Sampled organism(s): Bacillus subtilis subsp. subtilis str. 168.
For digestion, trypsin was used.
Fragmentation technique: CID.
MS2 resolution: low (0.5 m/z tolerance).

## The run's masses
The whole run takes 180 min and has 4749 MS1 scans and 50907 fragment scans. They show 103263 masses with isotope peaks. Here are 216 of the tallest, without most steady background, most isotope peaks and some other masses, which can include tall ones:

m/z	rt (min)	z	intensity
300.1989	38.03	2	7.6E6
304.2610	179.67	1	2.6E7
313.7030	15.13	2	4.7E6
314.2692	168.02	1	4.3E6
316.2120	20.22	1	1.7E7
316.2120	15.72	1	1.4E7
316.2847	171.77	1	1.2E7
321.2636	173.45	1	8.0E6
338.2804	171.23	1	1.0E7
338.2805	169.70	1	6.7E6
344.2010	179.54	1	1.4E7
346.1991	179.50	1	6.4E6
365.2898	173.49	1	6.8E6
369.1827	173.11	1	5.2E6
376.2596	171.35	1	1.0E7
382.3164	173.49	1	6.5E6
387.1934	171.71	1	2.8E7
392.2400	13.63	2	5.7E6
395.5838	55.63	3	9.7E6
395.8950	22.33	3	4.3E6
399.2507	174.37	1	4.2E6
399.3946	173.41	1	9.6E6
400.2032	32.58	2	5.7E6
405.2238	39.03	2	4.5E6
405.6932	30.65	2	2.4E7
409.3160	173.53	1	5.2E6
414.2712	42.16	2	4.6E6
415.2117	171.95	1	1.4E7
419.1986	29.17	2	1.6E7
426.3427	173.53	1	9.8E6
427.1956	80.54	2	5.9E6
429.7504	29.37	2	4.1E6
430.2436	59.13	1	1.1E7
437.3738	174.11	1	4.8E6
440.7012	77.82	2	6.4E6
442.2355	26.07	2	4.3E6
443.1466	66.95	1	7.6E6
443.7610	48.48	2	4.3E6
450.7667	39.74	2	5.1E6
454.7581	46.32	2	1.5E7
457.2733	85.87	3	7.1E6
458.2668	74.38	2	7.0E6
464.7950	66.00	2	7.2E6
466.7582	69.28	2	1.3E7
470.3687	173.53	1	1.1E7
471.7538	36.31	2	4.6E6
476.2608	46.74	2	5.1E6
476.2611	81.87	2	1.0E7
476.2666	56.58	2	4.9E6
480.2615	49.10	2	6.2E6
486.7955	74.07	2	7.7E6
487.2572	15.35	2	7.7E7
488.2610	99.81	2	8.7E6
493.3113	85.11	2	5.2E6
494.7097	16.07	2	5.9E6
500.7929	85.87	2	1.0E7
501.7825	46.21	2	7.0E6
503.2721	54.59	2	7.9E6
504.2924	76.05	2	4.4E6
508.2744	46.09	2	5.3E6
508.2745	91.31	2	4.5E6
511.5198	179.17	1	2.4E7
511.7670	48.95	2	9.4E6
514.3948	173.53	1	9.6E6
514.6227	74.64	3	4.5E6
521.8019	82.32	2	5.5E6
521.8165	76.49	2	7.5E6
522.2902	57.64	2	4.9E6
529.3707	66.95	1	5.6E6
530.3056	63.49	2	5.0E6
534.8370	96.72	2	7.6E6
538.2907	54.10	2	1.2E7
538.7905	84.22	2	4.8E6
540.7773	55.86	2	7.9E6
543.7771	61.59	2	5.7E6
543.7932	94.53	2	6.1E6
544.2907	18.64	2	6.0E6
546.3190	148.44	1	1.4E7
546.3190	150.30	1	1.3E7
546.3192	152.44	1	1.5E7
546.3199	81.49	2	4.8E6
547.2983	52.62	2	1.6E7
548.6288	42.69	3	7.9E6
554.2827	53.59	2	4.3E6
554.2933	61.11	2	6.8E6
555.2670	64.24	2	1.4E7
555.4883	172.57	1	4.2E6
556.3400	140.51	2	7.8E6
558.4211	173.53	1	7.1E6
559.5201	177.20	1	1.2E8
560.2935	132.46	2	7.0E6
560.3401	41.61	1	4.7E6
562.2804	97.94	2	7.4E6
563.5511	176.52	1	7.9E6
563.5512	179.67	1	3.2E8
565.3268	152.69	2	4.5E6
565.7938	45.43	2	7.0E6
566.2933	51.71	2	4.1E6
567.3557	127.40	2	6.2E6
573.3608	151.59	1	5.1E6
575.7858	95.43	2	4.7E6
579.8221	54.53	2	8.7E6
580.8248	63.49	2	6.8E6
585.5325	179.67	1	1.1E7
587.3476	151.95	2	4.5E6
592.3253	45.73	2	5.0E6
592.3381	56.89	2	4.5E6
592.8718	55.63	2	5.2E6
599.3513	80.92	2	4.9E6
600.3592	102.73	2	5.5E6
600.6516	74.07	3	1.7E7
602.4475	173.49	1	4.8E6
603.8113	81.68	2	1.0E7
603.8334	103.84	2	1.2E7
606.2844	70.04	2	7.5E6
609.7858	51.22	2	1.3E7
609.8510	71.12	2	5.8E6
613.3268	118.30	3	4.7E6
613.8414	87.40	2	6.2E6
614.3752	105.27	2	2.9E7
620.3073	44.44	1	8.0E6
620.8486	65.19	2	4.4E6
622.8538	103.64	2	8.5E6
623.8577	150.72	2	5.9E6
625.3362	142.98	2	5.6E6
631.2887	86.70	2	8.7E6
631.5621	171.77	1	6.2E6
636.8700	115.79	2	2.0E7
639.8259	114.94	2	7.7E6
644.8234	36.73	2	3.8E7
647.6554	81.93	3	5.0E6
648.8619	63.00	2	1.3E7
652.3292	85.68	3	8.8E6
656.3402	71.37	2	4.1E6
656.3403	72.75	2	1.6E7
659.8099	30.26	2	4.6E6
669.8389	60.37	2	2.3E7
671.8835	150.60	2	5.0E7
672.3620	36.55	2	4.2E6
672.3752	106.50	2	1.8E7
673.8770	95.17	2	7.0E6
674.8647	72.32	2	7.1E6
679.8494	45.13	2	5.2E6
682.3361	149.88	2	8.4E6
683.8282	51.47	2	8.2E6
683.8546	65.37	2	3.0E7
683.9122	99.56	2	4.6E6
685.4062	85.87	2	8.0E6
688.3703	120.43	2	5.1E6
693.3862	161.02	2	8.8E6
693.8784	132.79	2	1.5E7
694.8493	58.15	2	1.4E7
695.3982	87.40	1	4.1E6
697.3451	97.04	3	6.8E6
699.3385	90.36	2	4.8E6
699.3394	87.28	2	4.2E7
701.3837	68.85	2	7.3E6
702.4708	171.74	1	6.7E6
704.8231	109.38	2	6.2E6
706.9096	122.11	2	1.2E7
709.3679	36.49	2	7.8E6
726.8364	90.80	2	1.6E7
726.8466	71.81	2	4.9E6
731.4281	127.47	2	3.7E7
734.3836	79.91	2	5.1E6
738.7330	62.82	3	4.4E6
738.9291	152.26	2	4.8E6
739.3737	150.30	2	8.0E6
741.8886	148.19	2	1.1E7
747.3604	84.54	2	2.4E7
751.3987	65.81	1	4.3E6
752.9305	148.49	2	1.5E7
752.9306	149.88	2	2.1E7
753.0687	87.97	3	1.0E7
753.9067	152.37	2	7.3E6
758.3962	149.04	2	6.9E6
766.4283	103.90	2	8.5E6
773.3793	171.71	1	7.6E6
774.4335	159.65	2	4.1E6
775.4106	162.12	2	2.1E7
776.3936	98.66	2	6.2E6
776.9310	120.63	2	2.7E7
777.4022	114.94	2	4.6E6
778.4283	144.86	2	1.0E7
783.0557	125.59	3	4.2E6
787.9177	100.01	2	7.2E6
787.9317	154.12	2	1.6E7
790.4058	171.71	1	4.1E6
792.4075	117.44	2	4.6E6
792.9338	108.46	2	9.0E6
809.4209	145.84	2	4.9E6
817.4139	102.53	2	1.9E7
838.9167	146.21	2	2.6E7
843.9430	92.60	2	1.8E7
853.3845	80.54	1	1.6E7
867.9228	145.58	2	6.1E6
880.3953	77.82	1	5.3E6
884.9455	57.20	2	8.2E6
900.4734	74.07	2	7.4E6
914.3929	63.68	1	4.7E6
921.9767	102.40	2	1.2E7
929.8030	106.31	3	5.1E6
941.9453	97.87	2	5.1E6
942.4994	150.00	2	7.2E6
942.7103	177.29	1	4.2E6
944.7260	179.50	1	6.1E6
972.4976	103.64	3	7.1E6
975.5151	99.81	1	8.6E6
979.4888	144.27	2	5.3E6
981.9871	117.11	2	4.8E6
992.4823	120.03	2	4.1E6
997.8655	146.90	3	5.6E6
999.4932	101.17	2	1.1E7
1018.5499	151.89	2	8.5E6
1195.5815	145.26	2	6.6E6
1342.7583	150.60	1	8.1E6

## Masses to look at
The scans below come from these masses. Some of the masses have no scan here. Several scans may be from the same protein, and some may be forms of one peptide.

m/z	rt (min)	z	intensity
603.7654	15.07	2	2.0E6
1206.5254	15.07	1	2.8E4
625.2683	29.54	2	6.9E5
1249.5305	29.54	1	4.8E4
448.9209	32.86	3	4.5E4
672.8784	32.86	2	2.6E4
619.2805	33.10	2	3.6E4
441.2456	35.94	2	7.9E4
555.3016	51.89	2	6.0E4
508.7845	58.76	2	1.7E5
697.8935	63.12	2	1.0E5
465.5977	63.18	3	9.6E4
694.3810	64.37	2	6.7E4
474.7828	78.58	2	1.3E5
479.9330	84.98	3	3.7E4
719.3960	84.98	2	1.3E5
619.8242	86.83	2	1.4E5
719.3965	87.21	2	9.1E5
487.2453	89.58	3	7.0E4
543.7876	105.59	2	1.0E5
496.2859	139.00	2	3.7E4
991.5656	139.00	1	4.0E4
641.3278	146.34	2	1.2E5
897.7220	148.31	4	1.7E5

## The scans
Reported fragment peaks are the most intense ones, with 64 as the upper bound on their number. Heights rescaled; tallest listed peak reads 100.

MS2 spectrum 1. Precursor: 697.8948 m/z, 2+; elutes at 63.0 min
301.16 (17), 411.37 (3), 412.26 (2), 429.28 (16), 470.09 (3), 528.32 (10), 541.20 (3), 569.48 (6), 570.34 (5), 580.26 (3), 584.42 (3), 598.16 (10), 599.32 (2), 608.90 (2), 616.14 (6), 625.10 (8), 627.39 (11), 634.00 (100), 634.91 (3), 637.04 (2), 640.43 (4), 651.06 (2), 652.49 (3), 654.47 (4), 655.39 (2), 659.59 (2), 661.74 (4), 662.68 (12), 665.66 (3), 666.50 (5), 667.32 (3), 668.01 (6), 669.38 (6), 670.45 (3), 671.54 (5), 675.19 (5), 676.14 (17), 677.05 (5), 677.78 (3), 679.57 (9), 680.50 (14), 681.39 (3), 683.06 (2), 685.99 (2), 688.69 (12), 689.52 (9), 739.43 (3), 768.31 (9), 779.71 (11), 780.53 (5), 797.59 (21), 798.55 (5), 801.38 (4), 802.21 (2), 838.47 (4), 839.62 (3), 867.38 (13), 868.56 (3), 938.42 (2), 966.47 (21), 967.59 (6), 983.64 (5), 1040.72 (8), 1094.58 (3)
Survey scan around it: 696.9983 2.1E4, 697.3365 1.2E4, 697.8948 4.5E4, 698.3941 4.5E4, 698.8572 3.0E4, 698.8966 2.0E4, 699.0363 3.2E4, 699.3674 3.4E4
Peptide call: GAPEGWVAVVKPGK 0.99
Ions assigned:
y(3) 301.16
y(4) 429.28
y(5) 528.32
b(6)-H2O 580.26
b(6) 598.16
b(6) M+1 599.32
b(13)²⁺ or y(12)-H2O²⁺ 625.10
y(6) 627.39
y(12)²⁺ 634.00
precursor-H2O²⁺ 688.69
b(8) 768.31
y(8) 797.59
y(8) M+1 798.55
b(9) 867.38
b(9) M+1 868.56
b(10) 966.47
b(10) M+1 967.59
y(9) 983.64
b(11) 1094.58

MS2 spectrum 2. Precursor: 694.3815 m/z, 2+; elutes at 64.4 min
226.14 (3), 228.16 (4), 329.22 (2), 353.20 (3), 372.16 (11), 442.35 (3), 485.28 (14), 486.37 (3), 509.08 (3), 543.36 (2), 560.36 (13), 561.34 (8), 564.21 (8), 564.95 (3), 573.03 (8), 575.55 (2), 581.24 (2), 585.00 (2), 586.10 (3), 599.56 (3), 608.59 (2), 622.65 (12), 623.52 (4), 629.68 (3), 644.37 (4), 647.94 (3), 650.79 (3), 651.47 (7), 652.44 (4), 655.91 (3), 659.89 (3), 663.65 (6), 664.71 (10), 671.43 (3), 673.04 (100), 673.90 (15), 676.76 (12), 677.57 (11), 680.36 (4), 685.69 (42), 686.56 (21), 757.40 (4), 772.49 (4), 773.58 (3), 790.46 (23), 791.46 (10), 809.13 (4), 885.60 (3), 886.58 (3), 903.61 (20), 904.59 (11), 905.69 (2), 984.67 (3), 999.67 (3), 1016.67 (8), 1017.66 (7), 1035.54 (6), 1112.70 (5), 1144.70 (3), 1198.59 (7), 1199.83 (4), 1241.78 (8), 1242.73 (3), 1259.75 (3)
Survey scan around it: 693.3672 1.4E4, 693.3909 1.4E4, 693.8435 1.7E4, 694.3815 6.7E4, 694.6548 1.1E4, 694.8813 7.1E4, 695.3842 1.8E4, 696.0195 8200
Peptide call: [Carbamyl]-TVQLLTERQEK 0.90
Ions assigned:
b(2)-H2O 226.14
b(3) 372.16
b(4) 485.28
b(4) M+1 486.37
y(4)-NH3 543.36
y(4) 560.36
y(9)²⁺ 573.03
b(5)-NH3 581.24
y(10)²⁺ 622.65
precursor-H2O²⁺ 685.69
y(6)-H2O 772.49
y(6) 790.46
y(6) M+1 791.46
y(7)-H2O 885.60
y(7) 903.61
y(7) M+1 904.59
b(8) 984.67
y(8)-NH3 999.67
y(8) 1016.67
b(9) 1112.70
y(9) 1144.70
b(10) 1241.78
b(10) M+1 1242.73

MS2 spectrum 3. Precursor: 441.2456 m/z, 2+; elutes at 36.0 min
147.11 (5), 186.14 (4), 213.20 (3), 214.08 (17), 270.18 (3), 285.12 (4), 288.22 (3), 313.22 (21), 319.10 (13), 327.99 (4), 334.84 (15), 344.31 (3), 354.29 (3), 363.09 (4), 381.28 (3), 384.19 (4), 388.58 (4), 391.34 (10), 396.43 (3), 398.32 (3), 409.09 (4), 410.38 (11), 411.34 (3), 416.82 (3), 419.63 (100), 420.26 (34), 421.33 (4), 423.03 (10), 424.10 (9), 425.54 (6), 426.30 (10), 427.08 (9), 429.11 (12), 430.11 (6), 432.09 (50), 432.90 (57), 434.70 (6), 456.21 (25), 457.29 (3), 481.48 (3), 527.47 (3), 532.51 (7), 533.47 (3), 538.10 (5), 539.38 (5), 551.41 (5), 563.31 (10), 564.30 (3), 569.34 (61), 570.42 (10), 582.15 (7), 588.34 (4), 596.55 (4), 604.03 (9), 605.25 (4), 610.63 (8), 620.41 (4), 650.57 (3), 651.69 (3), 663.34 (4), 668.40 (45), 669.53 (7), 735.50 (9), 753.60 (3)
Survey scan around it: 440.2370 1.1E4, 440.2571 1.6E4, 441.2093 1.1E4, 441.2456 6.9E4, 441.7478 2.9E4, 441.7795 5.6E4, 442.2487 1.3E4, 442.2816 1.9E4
Peptide call: [Carbamyl]-GIVIHGDK 0.80 / something else 0.20
Ions assigned:
y(1) 147.11
a(2) 186.14
b(2) 214.08
b(3) 313.22
y(3) 319.10
y(6)²⁺ 334.84
y(7)²⁺ 391.34
a(4) 398.32
b(4) 426.30
precursor-H2O²⁺ 432.09
y(4) 456.21
y(4) M+1 457.29
y(5)-H2O 551.41
b(5) 563.31
b(5) M+1 564.30
y(5) 569.34
y(5) M+1 570.42
b(6) 620.41
y(6) 668.40
y(6) M+1 669.53
b(7) 735.50

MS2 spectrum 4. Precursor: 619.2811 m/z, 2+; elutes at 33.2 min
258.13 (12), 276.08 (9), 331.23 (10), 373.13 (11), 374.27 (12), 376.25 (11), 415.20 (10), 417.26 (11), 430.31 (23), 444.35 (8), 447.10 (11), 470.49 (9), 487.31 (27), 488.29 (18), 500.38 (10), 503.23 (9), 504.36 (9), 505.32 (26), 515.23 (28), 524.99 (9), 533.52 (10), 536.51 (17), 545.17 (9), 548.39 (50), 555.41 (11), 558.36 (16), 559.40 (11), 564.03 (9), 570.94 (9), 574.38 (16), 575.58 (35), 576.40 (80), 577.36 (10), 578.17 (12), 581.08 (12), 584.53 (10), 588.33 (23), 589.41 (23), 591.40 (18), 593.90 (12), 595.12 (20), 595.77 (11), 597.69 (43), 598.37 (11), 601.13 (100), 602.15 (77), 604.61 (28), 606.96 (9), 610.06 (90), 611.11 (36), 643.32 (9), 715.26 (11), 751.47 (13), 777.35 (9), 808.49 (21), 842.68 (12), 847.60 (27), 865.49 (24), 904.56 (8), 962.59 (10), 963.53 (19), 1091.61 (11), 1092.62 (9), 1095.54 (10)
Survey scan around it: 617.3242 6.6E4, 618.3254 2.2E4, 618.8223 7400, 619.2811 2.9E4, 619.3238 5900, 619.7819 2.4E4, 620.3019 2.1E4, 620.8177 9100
Peptide call: [Carbamyl]-VTEGGSSSDVEK 0.90
Ions assigned:
b(3) 373.13
y(7)²⁺ 376.25
b(4) 430.31
b(5) 487.31
y(11)²⁺ 548.39
b(6) 574.38
y(5) 577.36
precursor-H2O²⁺ 610.06
b(7)-H2O 643.32
y(7) 751.47
y(8) 808.49
y(9) 865.49
b(10) 962.59
b(11) 1091.61
b(11) M+1 1092.62
y(11) 1095.54

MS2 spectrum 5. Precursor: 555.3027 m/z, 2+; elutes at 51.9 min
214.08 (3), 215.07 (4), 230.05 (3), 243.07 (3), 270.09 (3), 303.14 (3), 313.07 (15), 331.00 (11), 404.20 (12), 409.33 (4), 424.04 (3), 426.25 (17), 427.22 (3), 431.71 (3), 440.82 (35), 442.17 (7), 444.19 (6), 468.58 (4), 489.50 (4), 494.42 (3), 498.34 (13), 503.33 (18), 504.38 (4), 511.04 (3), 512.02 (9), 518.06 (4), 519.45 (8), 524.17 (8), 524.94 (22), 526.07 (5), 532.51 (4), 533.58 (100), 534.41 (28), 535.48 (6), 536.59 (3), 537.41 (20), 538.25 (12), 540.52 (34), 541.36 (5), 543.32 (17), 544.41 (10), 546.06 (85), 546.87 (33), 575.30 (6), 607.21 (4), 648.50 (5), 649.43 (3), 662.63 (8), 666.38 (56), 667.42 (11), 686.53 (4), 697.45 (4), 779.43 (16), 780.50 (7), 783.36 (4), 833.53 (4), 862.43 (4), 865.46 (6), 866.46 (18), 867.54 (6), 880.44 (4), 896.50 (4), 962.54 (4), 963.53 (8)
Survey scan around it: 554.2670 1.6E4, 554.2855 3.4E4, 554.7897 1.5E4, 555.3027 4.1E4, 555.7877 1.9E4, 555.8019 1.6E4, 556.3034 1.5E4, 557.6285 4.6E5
Peptide call: [Carbamyl]-ADTLYVRTK 0.80 / something else 0.20
Ions assigned:
b(2) 230.05
a(3) 303.14
b(3)-H2O 313.07
b(3) 331.00
y(3) 404.20
b(4)-H2O 426.25
b(4)-H2O M+1 427.22
y(7)²⁺ 440.82
b(4) 444.19
y(8)²⁺ 498.34
y(4) 503.33
y(4) M+1 504.38
precursor-H2O²⁺ 546.06
b(5) 607.21
y(5) 666.38
y(5) M+1 667.42
y(6) 779.43
y(6) M+1 780.50
y(7) 880.44
b(8) 963.53

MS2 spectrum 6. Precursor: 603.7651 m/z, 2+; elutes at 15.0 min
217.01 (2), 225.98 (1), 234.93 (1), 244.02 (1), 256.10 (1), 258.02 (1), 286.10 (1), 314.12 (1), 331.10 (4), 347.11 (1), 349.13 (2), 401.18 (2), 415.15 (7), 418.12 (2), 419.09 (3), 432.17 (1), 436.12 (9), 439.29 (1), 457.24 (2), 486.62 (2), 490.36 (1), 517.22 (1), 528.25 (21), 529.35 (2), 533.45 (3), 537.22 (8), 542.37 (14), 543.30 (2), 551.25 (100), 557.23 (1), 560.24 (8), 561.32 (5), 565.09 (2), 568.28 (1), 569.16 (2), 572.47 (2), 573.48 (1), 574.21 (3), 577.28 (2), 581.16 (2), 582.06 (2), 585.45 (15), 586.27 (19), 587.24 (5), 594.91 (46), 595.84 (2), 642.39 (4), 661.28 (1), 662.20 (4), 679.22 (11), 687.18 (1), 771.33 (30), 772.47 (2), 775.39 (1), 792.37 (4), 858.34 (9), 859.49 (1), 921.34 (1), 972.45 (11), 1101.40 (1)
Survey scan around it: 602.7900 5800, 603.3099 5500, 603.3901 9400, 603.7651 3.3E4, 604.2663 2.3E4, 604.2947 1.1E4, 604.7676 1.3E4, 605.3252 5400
Peptide call: REEIGGESNES 0.99
Ions assigned:
y(2)-H2O 217.01
y(3)-H2O 331.10
b(3) 415.15
y(4)-NH3 419.09
y(4) 436.12
b(9)²⁺ 486.62
b(4) 528.25
b(4) M+1 529.35
b(10)-H2O²⁺ 542.37
b(10)²⁺ 551.25
b(5) 585.45
precursor-H2O²⁺ 594.91
b(6) 642.39
y(7)-NH3 662.20
y(7) 679.22
b(7) 771.33
b(7) M+1 772.47
y(8) 792.37
b(8) 858.34
b(8) M+1 859.49
b(9) 972.45

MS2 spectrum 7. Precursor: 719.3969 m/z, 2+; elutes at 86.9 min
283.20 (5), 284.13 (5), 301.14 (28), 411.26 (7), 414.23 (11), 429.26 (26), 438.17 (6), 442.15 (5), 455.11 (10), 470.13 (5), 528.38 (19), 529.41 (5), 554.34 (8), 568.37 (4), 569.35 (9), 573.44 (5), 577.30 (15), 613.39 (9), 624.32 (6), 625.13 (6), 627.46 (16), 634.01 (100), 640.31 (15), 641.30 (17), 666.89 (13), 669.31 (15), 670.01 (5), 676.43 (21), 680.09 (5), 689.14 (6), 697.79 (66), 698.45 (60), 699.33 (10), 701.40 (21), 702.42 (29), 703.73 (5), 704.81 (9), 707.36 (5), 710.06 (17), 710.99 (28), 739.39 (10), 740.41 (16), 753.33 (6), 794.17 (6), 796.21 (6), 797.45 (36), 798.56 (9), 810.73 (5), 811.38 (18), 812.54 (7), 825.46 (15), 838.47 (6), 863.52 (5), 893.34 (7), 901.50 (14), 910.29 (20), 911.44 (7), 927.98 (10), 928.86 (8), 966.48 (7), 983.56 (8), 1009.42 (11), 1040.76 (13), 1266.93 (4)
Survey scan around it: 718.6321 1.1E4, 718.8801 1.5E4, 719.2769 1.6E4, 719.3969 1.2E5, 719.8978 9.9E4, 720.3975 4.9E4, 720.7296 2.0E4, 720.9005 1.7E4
Against scan 1, this peptide measures about 43.00 Da heavier. Recurring here: that scan's y(3), y(4), y(5), y(6), y(8), y(9) and y(12)²⁺. Moved by the same mass: that scan's b(6) to 641.30, b(8) to 811.38, b(10) to 1009.42.
Peptide call: [Carbamyl]-GAPEGWVAVVKPGK 0.90
Ions assigned:
y(3)-H2O 283.20
y(3) 301.14
y(4)-H2O 411.26
y(4) 429.26
b(5)-NH3 438.17
b(5) 455.11
y(5) 528.38
y(5) M+1 529.41
b(11)²⁺ 569.35
y(6) 627.46
y(12)²⁺ 634.01
b(6) 641.30
y(13)²⁺ 669.31
y(7) 698.45
y(7) M+1 699.33
b(7) 740.41
y(8) 797.45
y(8) M+1 798.56
b(8) 811.38
b(8) M+1 812.54
y(9)-NH3 966.48
y(9) 983.56
b(10) 1009.42
y(10) 1040.76

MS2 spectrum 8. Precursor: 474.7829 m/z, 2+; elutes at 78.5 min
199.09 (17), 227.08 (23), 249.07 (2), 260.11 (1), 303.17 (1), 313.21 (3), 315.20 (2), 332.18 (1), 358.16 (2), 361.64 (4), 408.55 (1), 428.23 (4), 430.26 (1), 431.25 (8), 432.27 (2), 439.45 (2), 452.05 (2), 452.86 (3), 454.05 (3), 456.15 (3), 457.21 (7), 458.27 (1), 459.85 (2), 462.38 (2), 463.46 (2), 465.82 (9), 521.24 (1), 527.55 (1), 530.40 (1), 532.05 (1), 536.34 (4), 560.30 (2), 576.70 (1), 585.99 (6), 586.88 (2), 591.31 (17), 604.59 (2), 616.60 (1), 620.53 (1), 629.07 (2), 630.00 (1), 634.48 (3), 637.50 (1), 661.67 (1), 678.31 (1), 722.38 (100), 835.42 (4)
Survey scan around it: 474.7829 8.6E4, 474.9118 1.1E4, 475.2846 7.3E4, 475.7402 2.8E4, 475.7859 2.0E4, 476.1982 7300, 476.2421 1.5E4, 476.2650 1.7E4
Peptide call: LLMYLPAK 0.99
Ions assigned:
a(2) 199.09
b(2) 227.08
y(3) 315.20
b(3) 358.16
y(6)²⁺ 361.64
y(4) 428.23
precursor-H2O²⁺ 465.82
y(5) 591.31
y(6) 722.38
y(7) 835.42

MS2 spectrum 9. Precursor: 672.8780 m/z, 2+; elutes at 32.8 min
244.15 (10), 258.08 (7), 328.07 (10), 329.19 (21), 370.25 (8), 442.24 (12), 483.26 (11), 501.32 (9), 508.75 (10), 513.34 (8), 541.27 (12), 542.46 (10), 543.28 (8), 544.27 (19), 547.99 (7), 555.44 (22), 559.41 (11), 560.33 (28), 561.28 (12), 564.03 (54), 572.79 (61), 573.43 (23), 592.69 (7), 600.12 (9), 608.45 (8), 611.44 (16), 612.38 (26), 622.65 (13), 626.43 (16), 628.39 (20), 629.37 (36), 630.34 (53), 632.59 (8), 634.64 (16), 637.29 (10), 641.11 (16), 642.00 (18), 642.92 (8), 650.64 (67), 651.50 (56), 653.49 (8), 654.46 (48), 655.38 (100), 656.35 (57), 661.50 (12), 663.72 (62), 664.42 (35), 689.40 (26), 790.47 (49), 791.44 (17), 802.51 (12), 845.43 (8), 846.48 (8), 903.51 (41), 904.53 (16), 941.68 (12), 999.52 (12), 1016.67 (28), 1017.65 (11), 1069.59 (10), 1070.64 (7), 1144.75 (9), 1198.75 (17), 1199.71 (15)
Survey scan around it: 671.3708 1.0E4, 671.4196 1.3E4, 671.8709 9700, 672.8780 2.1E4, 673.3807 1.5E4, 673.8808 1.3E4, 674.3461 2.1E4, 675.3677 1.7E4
Compared with scan 2, the neutral mass is about 43.01 Da lighter. Recurring here: scan 2's y(4), y(6), y(7), y(8), y(9), y(9)²⁺ and y(10)²⁺. Moved by the same mass: that scan's b(3) to 329.19, b(4) to 442.24, b(8) to 941.68, b(9) to 1069.59, b(10) to 1198.75.
Peptide call: TVQLLTERQEK 0.99
Ions assigned:
y(2)-H2O 258.08
b(3) 329.19
b(4) 442.24
b(5) 555.44
y(4) 560.33
y(4) M+1 561.28
y(9)²⁺ 572.79
y(10)²⁺ 622.65
precursor-H2O²⁺ 663.72
y(5) 689.40
y(6) 790.47
y(6) M+1 791.44
y(7) 903.51
y(7) M+1 904.53
b(8) 941.68
y(8) 1016.67
y(8) M+1 1017.65
b(9) 1069.59
b(9) M+1 1070.64
y(9) 1144.75
b(10) 1198.75
b(10) M+1 1199.71

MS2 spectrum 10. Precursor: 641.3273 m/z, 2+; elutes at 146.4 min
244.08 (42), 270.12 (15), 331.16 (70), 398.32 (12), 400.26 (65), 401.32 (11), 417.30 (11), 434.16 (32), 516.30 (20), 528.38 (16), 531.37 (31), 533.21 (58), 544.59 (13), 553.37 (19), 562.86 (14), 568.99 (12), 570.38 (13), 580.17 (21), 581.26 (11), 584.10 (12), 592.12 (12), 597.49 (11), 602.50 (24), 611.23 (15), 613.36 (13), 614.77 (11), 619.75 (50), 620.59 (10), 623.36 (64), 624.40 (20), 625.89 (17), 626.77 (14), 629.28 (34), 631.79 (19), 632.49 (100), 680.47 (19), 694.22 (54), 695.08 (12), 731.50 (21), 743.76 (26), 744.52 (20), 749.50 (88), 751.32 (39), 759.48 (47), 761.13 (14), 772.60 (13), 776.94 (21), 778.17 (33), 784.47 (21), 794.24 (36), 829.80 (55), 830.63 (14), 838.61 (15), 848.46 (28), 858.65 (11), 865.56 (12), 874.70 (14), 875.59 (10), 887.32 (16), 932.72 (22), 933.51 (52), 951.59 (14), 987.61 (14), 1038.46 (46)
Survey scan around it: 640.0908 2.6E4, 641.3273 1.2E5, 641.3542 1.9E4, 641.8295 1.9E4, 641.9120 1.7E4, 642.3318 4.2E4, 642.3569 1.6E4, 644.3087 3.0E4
Peptide call: [Carbamyl]-FNEVFASLSPK 0.90
Ions assigned:
y(2) 244.08
y(3) 331.16
b(3) 434.16
y(5) 531.37
b(4) 533.21
precursor-H2O²⁺ 632.49
y(7) 749.50
b(6) 751.32
y(8) 848.46
b(9) 1038.46

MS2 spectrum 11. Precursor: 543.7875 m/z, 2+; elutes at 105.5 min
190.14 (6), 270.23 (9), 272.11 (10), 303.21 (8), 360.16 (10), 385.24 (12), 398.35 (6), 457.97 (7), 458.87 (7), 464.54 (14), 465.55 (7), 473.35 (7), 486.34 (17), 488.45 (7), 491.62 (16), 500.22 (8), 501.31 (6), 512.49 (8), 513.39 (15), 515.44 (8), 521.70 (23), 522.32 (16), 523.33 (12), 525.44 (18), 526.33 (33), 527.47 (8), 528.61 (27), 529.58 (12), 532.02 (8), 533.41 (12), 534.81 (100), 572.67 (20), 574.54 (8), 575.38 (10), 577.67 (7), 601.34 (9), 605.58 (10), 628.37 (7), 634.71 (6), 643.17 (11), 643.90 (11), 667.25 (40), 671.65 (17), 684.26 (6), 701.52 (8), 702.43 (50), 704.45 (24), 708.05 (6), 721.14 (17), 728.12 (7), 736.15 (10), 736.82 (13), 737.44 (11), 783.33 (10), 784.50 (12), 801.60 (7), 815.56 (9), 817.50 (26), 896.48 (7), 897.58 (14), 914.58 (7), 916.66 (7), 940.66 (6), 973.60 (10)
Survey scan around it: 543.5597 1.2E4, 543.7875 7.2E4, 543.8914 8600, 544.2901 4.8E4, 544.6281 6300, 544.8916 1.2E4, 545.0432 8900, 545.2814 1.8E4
Peptide call: [Carbamyl]-DLITPLEDK 0.85 / something else 0.15
Ions assigned:
b(2) 272.11
b(3) 385.24
b(4) 486.34
precursor-H2O²⁺ 534.81
y(5) 601.34
y(6)-H2O 684.26
y(6) 702.43
y(7) 815.56
b(8) 940.66

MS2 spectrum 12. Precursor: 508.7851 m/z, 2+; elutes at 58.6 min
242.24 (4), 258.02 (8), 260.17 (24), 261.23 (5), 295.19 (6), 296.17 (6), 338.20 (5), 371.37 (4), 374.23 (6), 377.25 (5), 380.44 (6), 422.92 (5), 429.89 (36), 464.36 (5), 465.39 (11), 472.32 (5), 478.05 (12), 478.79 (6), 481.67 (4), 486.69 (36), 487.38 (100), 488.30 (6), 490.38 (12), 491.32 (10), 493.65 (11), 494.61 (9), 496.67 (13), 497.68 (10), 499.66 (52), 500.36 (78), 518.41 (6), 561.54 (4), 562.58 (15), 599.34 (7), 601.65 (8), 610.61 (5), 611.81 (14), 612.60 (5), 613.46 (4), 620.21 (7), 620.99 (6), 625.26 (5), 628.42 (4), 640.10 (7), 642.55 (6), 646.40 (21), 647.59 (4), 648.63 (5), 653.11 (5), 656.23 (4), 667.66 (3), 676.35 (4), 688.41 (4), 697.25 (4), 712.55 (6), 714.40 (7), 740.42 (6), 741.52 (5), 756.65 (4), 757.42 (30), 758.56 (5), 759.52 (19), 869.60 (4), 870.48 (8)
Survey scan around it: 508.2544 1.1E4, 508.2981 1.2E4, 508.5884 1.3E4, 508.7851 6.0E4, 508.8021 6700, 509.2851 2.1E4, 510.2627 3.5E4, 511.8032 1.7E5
Peptide call: EQLEKELK 0.95
Ions assigned:
y(2)-H2O 242.24
b(2) 258.02
y(2) 260.17
precursor-H2O²⁺ 499.66
y(5) 646.40
y(5) M+1 647.59
b(6)-NH3 740.42
b(6) 757.42
b(6) M+1 758.56
y(6) 759.52
y(7)-H2O 869.60

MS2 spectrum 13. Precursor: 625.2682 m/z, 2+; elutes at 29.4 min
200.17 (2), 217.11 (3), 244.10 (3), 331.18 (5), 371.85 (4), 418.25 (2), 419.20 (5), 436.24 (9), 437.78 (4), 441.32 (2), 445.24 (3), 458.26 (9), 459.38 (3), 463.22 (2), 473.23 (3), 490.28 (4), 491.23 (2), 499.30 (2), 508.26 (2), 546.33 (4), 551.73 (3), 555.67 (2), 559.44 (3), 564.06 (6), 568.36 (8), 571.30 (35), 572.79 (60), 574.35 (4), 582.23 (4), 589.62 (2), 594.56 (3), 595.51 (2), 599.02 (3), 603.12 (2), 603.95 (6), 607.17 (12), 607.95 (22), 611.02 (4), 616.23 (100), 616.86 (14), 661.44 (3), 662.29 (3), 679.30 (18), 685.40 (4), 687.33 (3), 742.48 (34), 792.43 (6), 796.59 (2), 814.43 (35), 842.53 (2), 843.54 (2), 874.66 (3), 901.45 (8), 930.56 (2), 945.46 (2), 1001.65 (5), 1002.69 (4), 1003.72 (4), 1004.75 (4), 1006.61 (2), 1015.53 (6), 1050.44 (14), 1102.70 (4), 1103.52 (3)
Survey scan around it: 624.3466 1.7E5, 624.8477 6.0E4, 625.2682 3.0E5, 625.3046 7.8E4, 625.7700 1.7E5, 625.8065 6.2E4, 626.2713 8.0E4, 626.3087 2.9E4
Against scan 6, this peptide measures about 43.01 Da heavier. Recurring here: scan 6's y(4), y(7) and y(8). Shifted by that mass: scan 6's b(3) to 458.26, b(4) to 571.30, b(6) to 685.40, b(7) to 814.43, b(8) to 901.45.
Peptide call: [Carbamyl]-REEIGGESNES 0.85 / something else 0.15
Ions assigned:
b(1) 200.17
y(2)-H2O 217.11
y(3)-H2O 331.18
y(4)-H2O 418.25
y(4)-NH3 419.20
y(4) 436.24
b(3) 458.26
b(3) M+1 459.38
b(4) 571.30
b(10)²⁺ 572.79
precursor-H2O²⁺ 616.23
y(7) 679.30
b(6) 685.40
y(8) 792.43
b(7) 814.43
b(8) 901.45
b(9) 1015.53
y(10) 1050.44

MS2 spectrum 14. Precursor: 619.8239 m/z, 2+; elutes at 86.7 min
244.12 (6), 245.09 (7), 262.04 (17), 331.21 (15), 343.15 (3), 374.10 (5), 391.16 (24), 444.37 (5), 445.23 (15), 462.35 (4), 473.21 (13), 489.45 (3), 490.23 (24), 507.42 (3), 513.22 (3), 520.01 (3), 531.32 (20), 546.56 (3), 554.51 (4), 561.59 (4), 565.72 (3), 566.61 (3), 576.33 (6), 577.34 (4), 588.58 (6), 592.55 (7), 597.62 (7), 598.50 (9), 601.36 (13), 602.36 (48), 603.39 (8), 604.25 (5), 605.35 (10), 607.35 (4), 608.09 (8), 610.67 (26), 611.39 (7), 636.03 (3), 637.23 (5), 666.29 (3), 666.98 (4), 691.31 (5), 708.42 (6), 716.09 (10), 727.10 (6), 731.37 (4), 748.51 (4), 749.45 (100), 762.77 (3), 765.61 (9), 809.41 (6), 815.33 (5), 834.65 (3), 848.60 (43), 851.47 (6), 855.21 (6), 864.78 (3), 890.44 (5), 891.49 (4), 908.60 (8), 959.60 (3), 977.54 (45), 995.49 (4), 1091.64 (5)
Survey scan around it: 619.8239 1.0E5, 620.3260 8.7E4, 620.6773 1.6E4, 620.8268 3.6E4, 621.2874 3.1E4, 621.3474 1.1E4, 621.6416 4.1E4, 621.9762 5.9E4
Compared with scan 10, the neutral mass is about 43.01 Da lighter. Recurring here: that scan's y(3), y(5), y(7) and y(8). Moved by the same mass: that scan's b(3) to 391.16, b(4) to 490.23, b(6) to 708.42, b(9) to 995.49.
Peptide call: FNEVFASLSPK 0.99
Ions assigned:
b(2)-NH3 245.09
b(2) 262.04
y(3) 331.21
b(3)-NH3 374.10
b(3) 391.16
y(4) 444.37
b(4)-NH3 473.21
b(4) 490.23
y(5)-H2O 513.22
y(5) 531.32
y(6) 602.36
y(6) M+1 603.39
precursor-H2O²⁺ 610.67
b(5) 637.23
b(6)-NH3 691.31
b(6) 708.42
y(7)-H2O 731.37
y(7) 749.45
y(8) 848.60
b(8)-H2O 890.44
b(8) 908.60
y(9)-H2O 959.60
y(9) 977.54
b(9) 995.49
y(10) 1091.64

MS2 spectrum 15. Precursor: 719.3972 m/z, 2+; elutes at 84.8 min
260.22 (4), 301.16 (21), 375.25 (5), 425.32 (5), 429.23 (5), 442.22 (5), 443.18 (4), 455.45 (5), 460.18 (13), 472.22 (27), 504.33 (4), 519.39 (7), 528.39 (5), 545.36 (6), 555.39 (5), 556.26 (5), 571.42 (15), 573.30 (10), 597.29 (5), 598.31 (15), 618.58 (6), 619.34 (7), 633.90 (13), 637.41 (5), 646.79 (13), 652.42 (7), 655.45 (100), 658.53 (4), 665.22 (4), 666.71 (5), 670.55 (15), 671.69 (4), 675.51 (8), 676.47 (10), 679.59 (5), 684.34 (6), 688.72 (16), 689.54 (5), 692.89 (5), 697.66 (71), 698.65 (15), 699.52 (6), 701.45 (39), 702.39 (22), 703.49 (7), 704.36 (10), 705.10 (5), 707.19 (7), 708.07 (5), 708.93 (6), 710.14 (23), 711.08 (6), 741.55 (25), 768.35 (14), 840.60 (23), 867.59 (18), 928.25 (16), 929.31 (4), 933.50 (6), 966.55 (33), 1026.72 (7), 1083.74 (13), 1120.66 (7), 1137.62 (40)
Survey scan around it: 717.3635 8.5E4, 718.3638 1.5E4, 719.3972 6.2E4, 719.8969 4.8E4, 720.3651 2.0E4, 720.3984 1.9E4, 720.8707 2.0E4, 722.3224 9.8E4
Against scan 1, this peptide measures about 43.00 Da heavier. Shared peaks include that scan's b(6), b(8), b(9), b(10) and y(3). Shifted by that mass: scan 1's b(11) to 1137.62, y(4) to 472.22, y(5) to 571.42, y(6) to 670.55, y(8) to 840.60.
Peptide call: GAPEGWVAVVK[Carbamyl]PGK 0.90
Ions assigned:
y(3) 301.16
y(4)-NH3 455.45
y(4) 472.22
y(5) 571.42
b(6) 598.31
y(6)-H2O 652.42
y(12)²⁺ 655.45
y(6) 670.55
y(6) M+1 671.69
b(7) 697.66
b(7) M+1 698.65
y(7) 741.55
b(8) 768.35
y(8) 840.60
b(9) 867.59
b(10) 966.55
y(9) 1026.72
y(10) 1083.74
b(11)-NH3 1120.66
b(11) 1137.62

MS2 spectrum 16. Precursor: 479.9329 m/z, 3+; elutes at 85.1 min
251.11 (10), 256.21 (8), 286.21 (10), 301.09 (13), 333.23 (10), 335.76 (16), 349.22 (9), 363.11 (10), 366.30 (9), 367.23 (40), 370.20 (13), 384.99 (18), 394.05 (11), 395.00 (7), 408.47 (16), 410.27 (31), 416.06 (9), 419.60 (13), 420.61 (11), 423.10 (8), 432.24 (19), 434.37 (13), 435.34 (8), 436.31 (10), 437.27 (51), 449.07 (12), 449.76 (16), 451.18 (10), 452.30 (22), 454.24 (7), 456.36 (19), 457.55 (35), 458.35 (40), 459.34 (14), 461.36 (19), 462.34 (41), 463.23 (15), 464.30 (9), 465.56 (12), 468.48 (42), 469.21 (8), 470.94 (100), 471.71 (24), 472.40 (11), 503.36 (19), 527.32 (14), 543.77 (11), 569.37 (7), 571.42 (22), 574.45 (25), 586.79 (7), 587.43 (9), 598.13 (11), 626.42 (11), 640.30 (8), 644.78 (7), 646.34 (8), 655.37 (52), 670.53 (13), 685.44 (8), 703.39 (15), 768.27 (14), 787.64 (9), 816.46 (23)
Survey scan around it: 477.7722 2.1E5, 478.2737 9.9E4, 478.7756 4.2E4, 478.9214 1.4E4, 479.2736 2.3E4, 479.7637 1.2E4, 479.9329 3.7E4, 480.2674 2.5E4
Peptide call: GAPEGWVAVVK[Carbamyl]PGK 0.40 / something else 0.60
Ions assigned:
y(3) 301.09
b(7)²⁺ 349.22
b(8)²⁺ 384.99
b(9)²⁺ 434.37
y(12)³⁺ 437.27
y(4)-H2O 454.24
y(4) 472.40
b(11)²⁺ 569.37
y(5) 571.42
b(6) or y(11)-H2O²⁺ 598.13
y(12)²⁺ 655.37
y(6) 670.53
b(8) 768.27

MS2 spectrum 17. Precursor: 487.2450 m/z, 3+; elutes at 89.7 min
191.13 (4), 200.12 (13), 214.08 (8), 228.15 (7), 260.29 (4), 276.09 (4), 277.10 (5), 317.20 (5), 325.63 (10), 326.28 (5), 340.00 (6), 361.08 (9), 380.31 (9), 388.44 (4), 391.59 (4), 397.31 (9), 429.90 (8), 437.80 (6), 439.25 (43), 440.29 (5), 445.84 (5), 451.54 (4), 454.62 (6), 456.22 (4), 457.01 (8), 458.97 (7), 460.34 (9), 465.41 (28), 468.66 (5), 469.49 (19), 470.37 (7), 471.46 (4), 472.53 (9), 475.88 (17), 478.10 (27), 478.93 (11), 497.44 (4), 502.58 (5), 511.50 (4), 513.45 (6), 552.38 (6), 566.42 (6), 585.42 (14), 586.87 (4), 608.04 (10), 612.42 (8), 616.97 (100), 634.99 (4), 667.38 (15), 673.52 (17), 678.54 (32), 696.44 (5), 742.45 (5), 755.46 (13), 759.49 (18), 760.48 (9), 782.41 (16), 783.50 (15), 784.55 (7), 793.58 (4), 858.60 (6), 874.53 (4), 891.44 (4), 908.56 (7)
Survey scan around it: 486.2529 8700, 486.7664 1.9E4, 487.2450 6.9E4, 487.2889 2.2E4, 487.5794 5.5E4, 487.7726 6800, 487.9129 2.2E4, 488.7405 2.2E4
Peptide call: NIRFFDDIYEK 0.99
Ions assigned:
a(2) 200.12
b(2) 228.15
y(2) 276.09
b(6)²⁺ 397.31
y(3) 439.25
y(3) M+1 440.29
y(7)²⁺ 465.41
b(8)²⁺ 511.50
y(4) 552.38
y(9)-H2O²⁺ 608.04
y(9)²⁺ 616.97
y(5) 667.38
y(10)²⁺ 673.52
b(5) 678.54
y(6) 782.41
b(6) 793.58
b(7) 908.56

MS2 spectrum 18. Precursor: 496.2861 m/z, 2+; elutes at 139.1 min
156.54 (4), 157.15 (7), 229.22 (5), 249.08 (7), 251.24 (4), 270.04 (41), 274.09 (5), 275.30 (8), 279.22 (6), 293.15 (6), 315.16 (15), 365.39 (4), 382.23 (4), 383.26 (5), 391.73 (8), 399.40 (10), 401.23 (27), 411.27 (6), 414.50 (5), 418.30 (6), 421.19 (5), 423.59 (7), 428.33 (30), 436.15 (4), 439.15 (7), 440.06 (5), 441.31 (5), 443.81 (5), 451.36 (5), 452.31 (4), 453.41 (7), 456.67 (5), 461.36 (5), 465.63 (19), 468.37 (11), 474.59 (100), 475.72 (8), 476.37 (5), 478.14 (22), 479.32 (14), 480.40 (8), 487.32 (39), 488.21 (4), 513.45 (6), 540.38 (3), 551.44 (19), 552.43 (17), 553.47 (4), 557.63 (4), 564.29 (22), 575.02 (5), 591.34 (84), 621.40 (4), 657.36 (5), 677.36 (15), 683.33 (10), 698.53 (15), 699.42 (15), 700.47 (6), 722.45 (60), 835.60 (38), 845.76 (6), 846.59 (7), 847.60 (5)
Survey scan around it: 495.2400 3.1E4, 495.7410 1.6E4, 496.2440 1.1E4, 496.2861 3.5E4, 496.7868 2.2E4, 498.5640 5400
Compared with scan 8, this peptide measures about 43.01 Da heavier. The peaks in common include scan 8's y(3), y(4), y(5), y(6) and y(7). Moved by the same mass: scan 8's b(2) to 270.04, b(3) to 401.23.
Peptide call: [Carbamyl]-LLMYLPAK 0.85 / something else 0.15
Ions assigned:
b(1) 157.15
b(2) 270.04
y(3) 315.16
b(3)-H2O 383.26
b(3) 401.23
y(4)-NH3 411.27
y(4) 428.33
precursor-H2O²⁺ 487.32
b(4) 564.29
y(5) 591.34
b(5) 677.36
y(6) 722.45
y(7) 835.60

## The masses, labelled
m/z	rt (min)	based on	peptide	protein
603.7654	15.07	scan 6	REEIGGESNES	rplP
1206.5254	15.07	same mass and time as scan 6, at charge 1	REEIGGESNES	rplP
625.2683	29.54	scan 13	[Carbamyl]-REEIGGESNES	rplP
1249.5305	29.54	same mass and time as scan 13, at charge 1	[Carbamyl]-REEIGGESNES	rplP
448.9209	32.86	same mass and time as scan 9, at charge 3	TVQLLTERQEK	yabN
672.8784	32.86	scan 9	TVQLLTERQEK	yabN
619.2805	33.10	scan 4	[Carbamyl]-VTEGGSSSDVEK	yrrS
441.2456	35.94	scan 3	[Carbamyl]-GIVIHGDK (uncertain)	ribC, if the peptide is right
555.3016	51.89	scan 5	[Carbamyl]-ADTLYVRTK (uncertain)	yabN, if the peptide is right
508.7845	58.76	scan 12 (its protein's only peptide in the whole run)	EQLEKELK	divIC (rests on one peptide)
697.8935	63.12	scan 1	GAPEGWVAVVKPGK	rplP
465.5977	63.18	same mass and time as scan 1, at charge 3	GAPEGWVAVVKPGK	rplP
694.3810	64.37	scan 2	[Carbamyl]-TVQLLTERQEK	yabN
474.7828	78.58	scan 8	LLMYLPAK	motA
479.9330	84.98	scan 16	GAPEGWVAVVK[Carbamyl]PGK (only a guess)	rplP, if the peptide is right
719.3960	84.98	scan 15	GAPEGWVAVVK[Carbamyl]PGK	rplP
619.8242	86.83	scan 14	FNEVFASLSPK	ribC
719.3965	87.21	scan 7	[Carbamyl]-GAPEGWVAVVKPGK	rplP
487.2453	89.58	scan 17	NIRFFDDIYEK	yabN
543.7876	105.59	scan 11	[Carbamyl]-DLITPLEDK	ribC
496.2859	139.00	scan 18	[Carbamyl]-LLMYLPAK	motA
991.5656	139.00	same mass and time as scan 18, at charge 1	[Carbamyl]-LLMYLPAK	motA
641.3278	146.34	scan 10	[Carbamyl]-FNEVFASLSPK	ribC
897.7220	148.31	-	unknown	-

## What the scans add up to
- Scans 1, 6, 7, 13 and 15: 2 peptides of Large ribosomal subunit protein uL16 (rplP, P14577). These scans cover residues 88-101 and 134-144 of its 144 residues. Scan 16 may belong here too.
- Scans 2, 9 and 17: 2 peptides of Uncharacterized protein YabN (yabN, P37556). These scans cover residues 51-61 and 99-109 of its 489 residues. Scan 5 may belong here too.
- Scans 10, 11 and 14: 2 peptides of Bifunctional riboflavin kinase/FMN adenylyltransferase (ribC, P54575). These scans cover residues 73-81 and 98-108 of its 316 residues. Scan 3 may belong here too.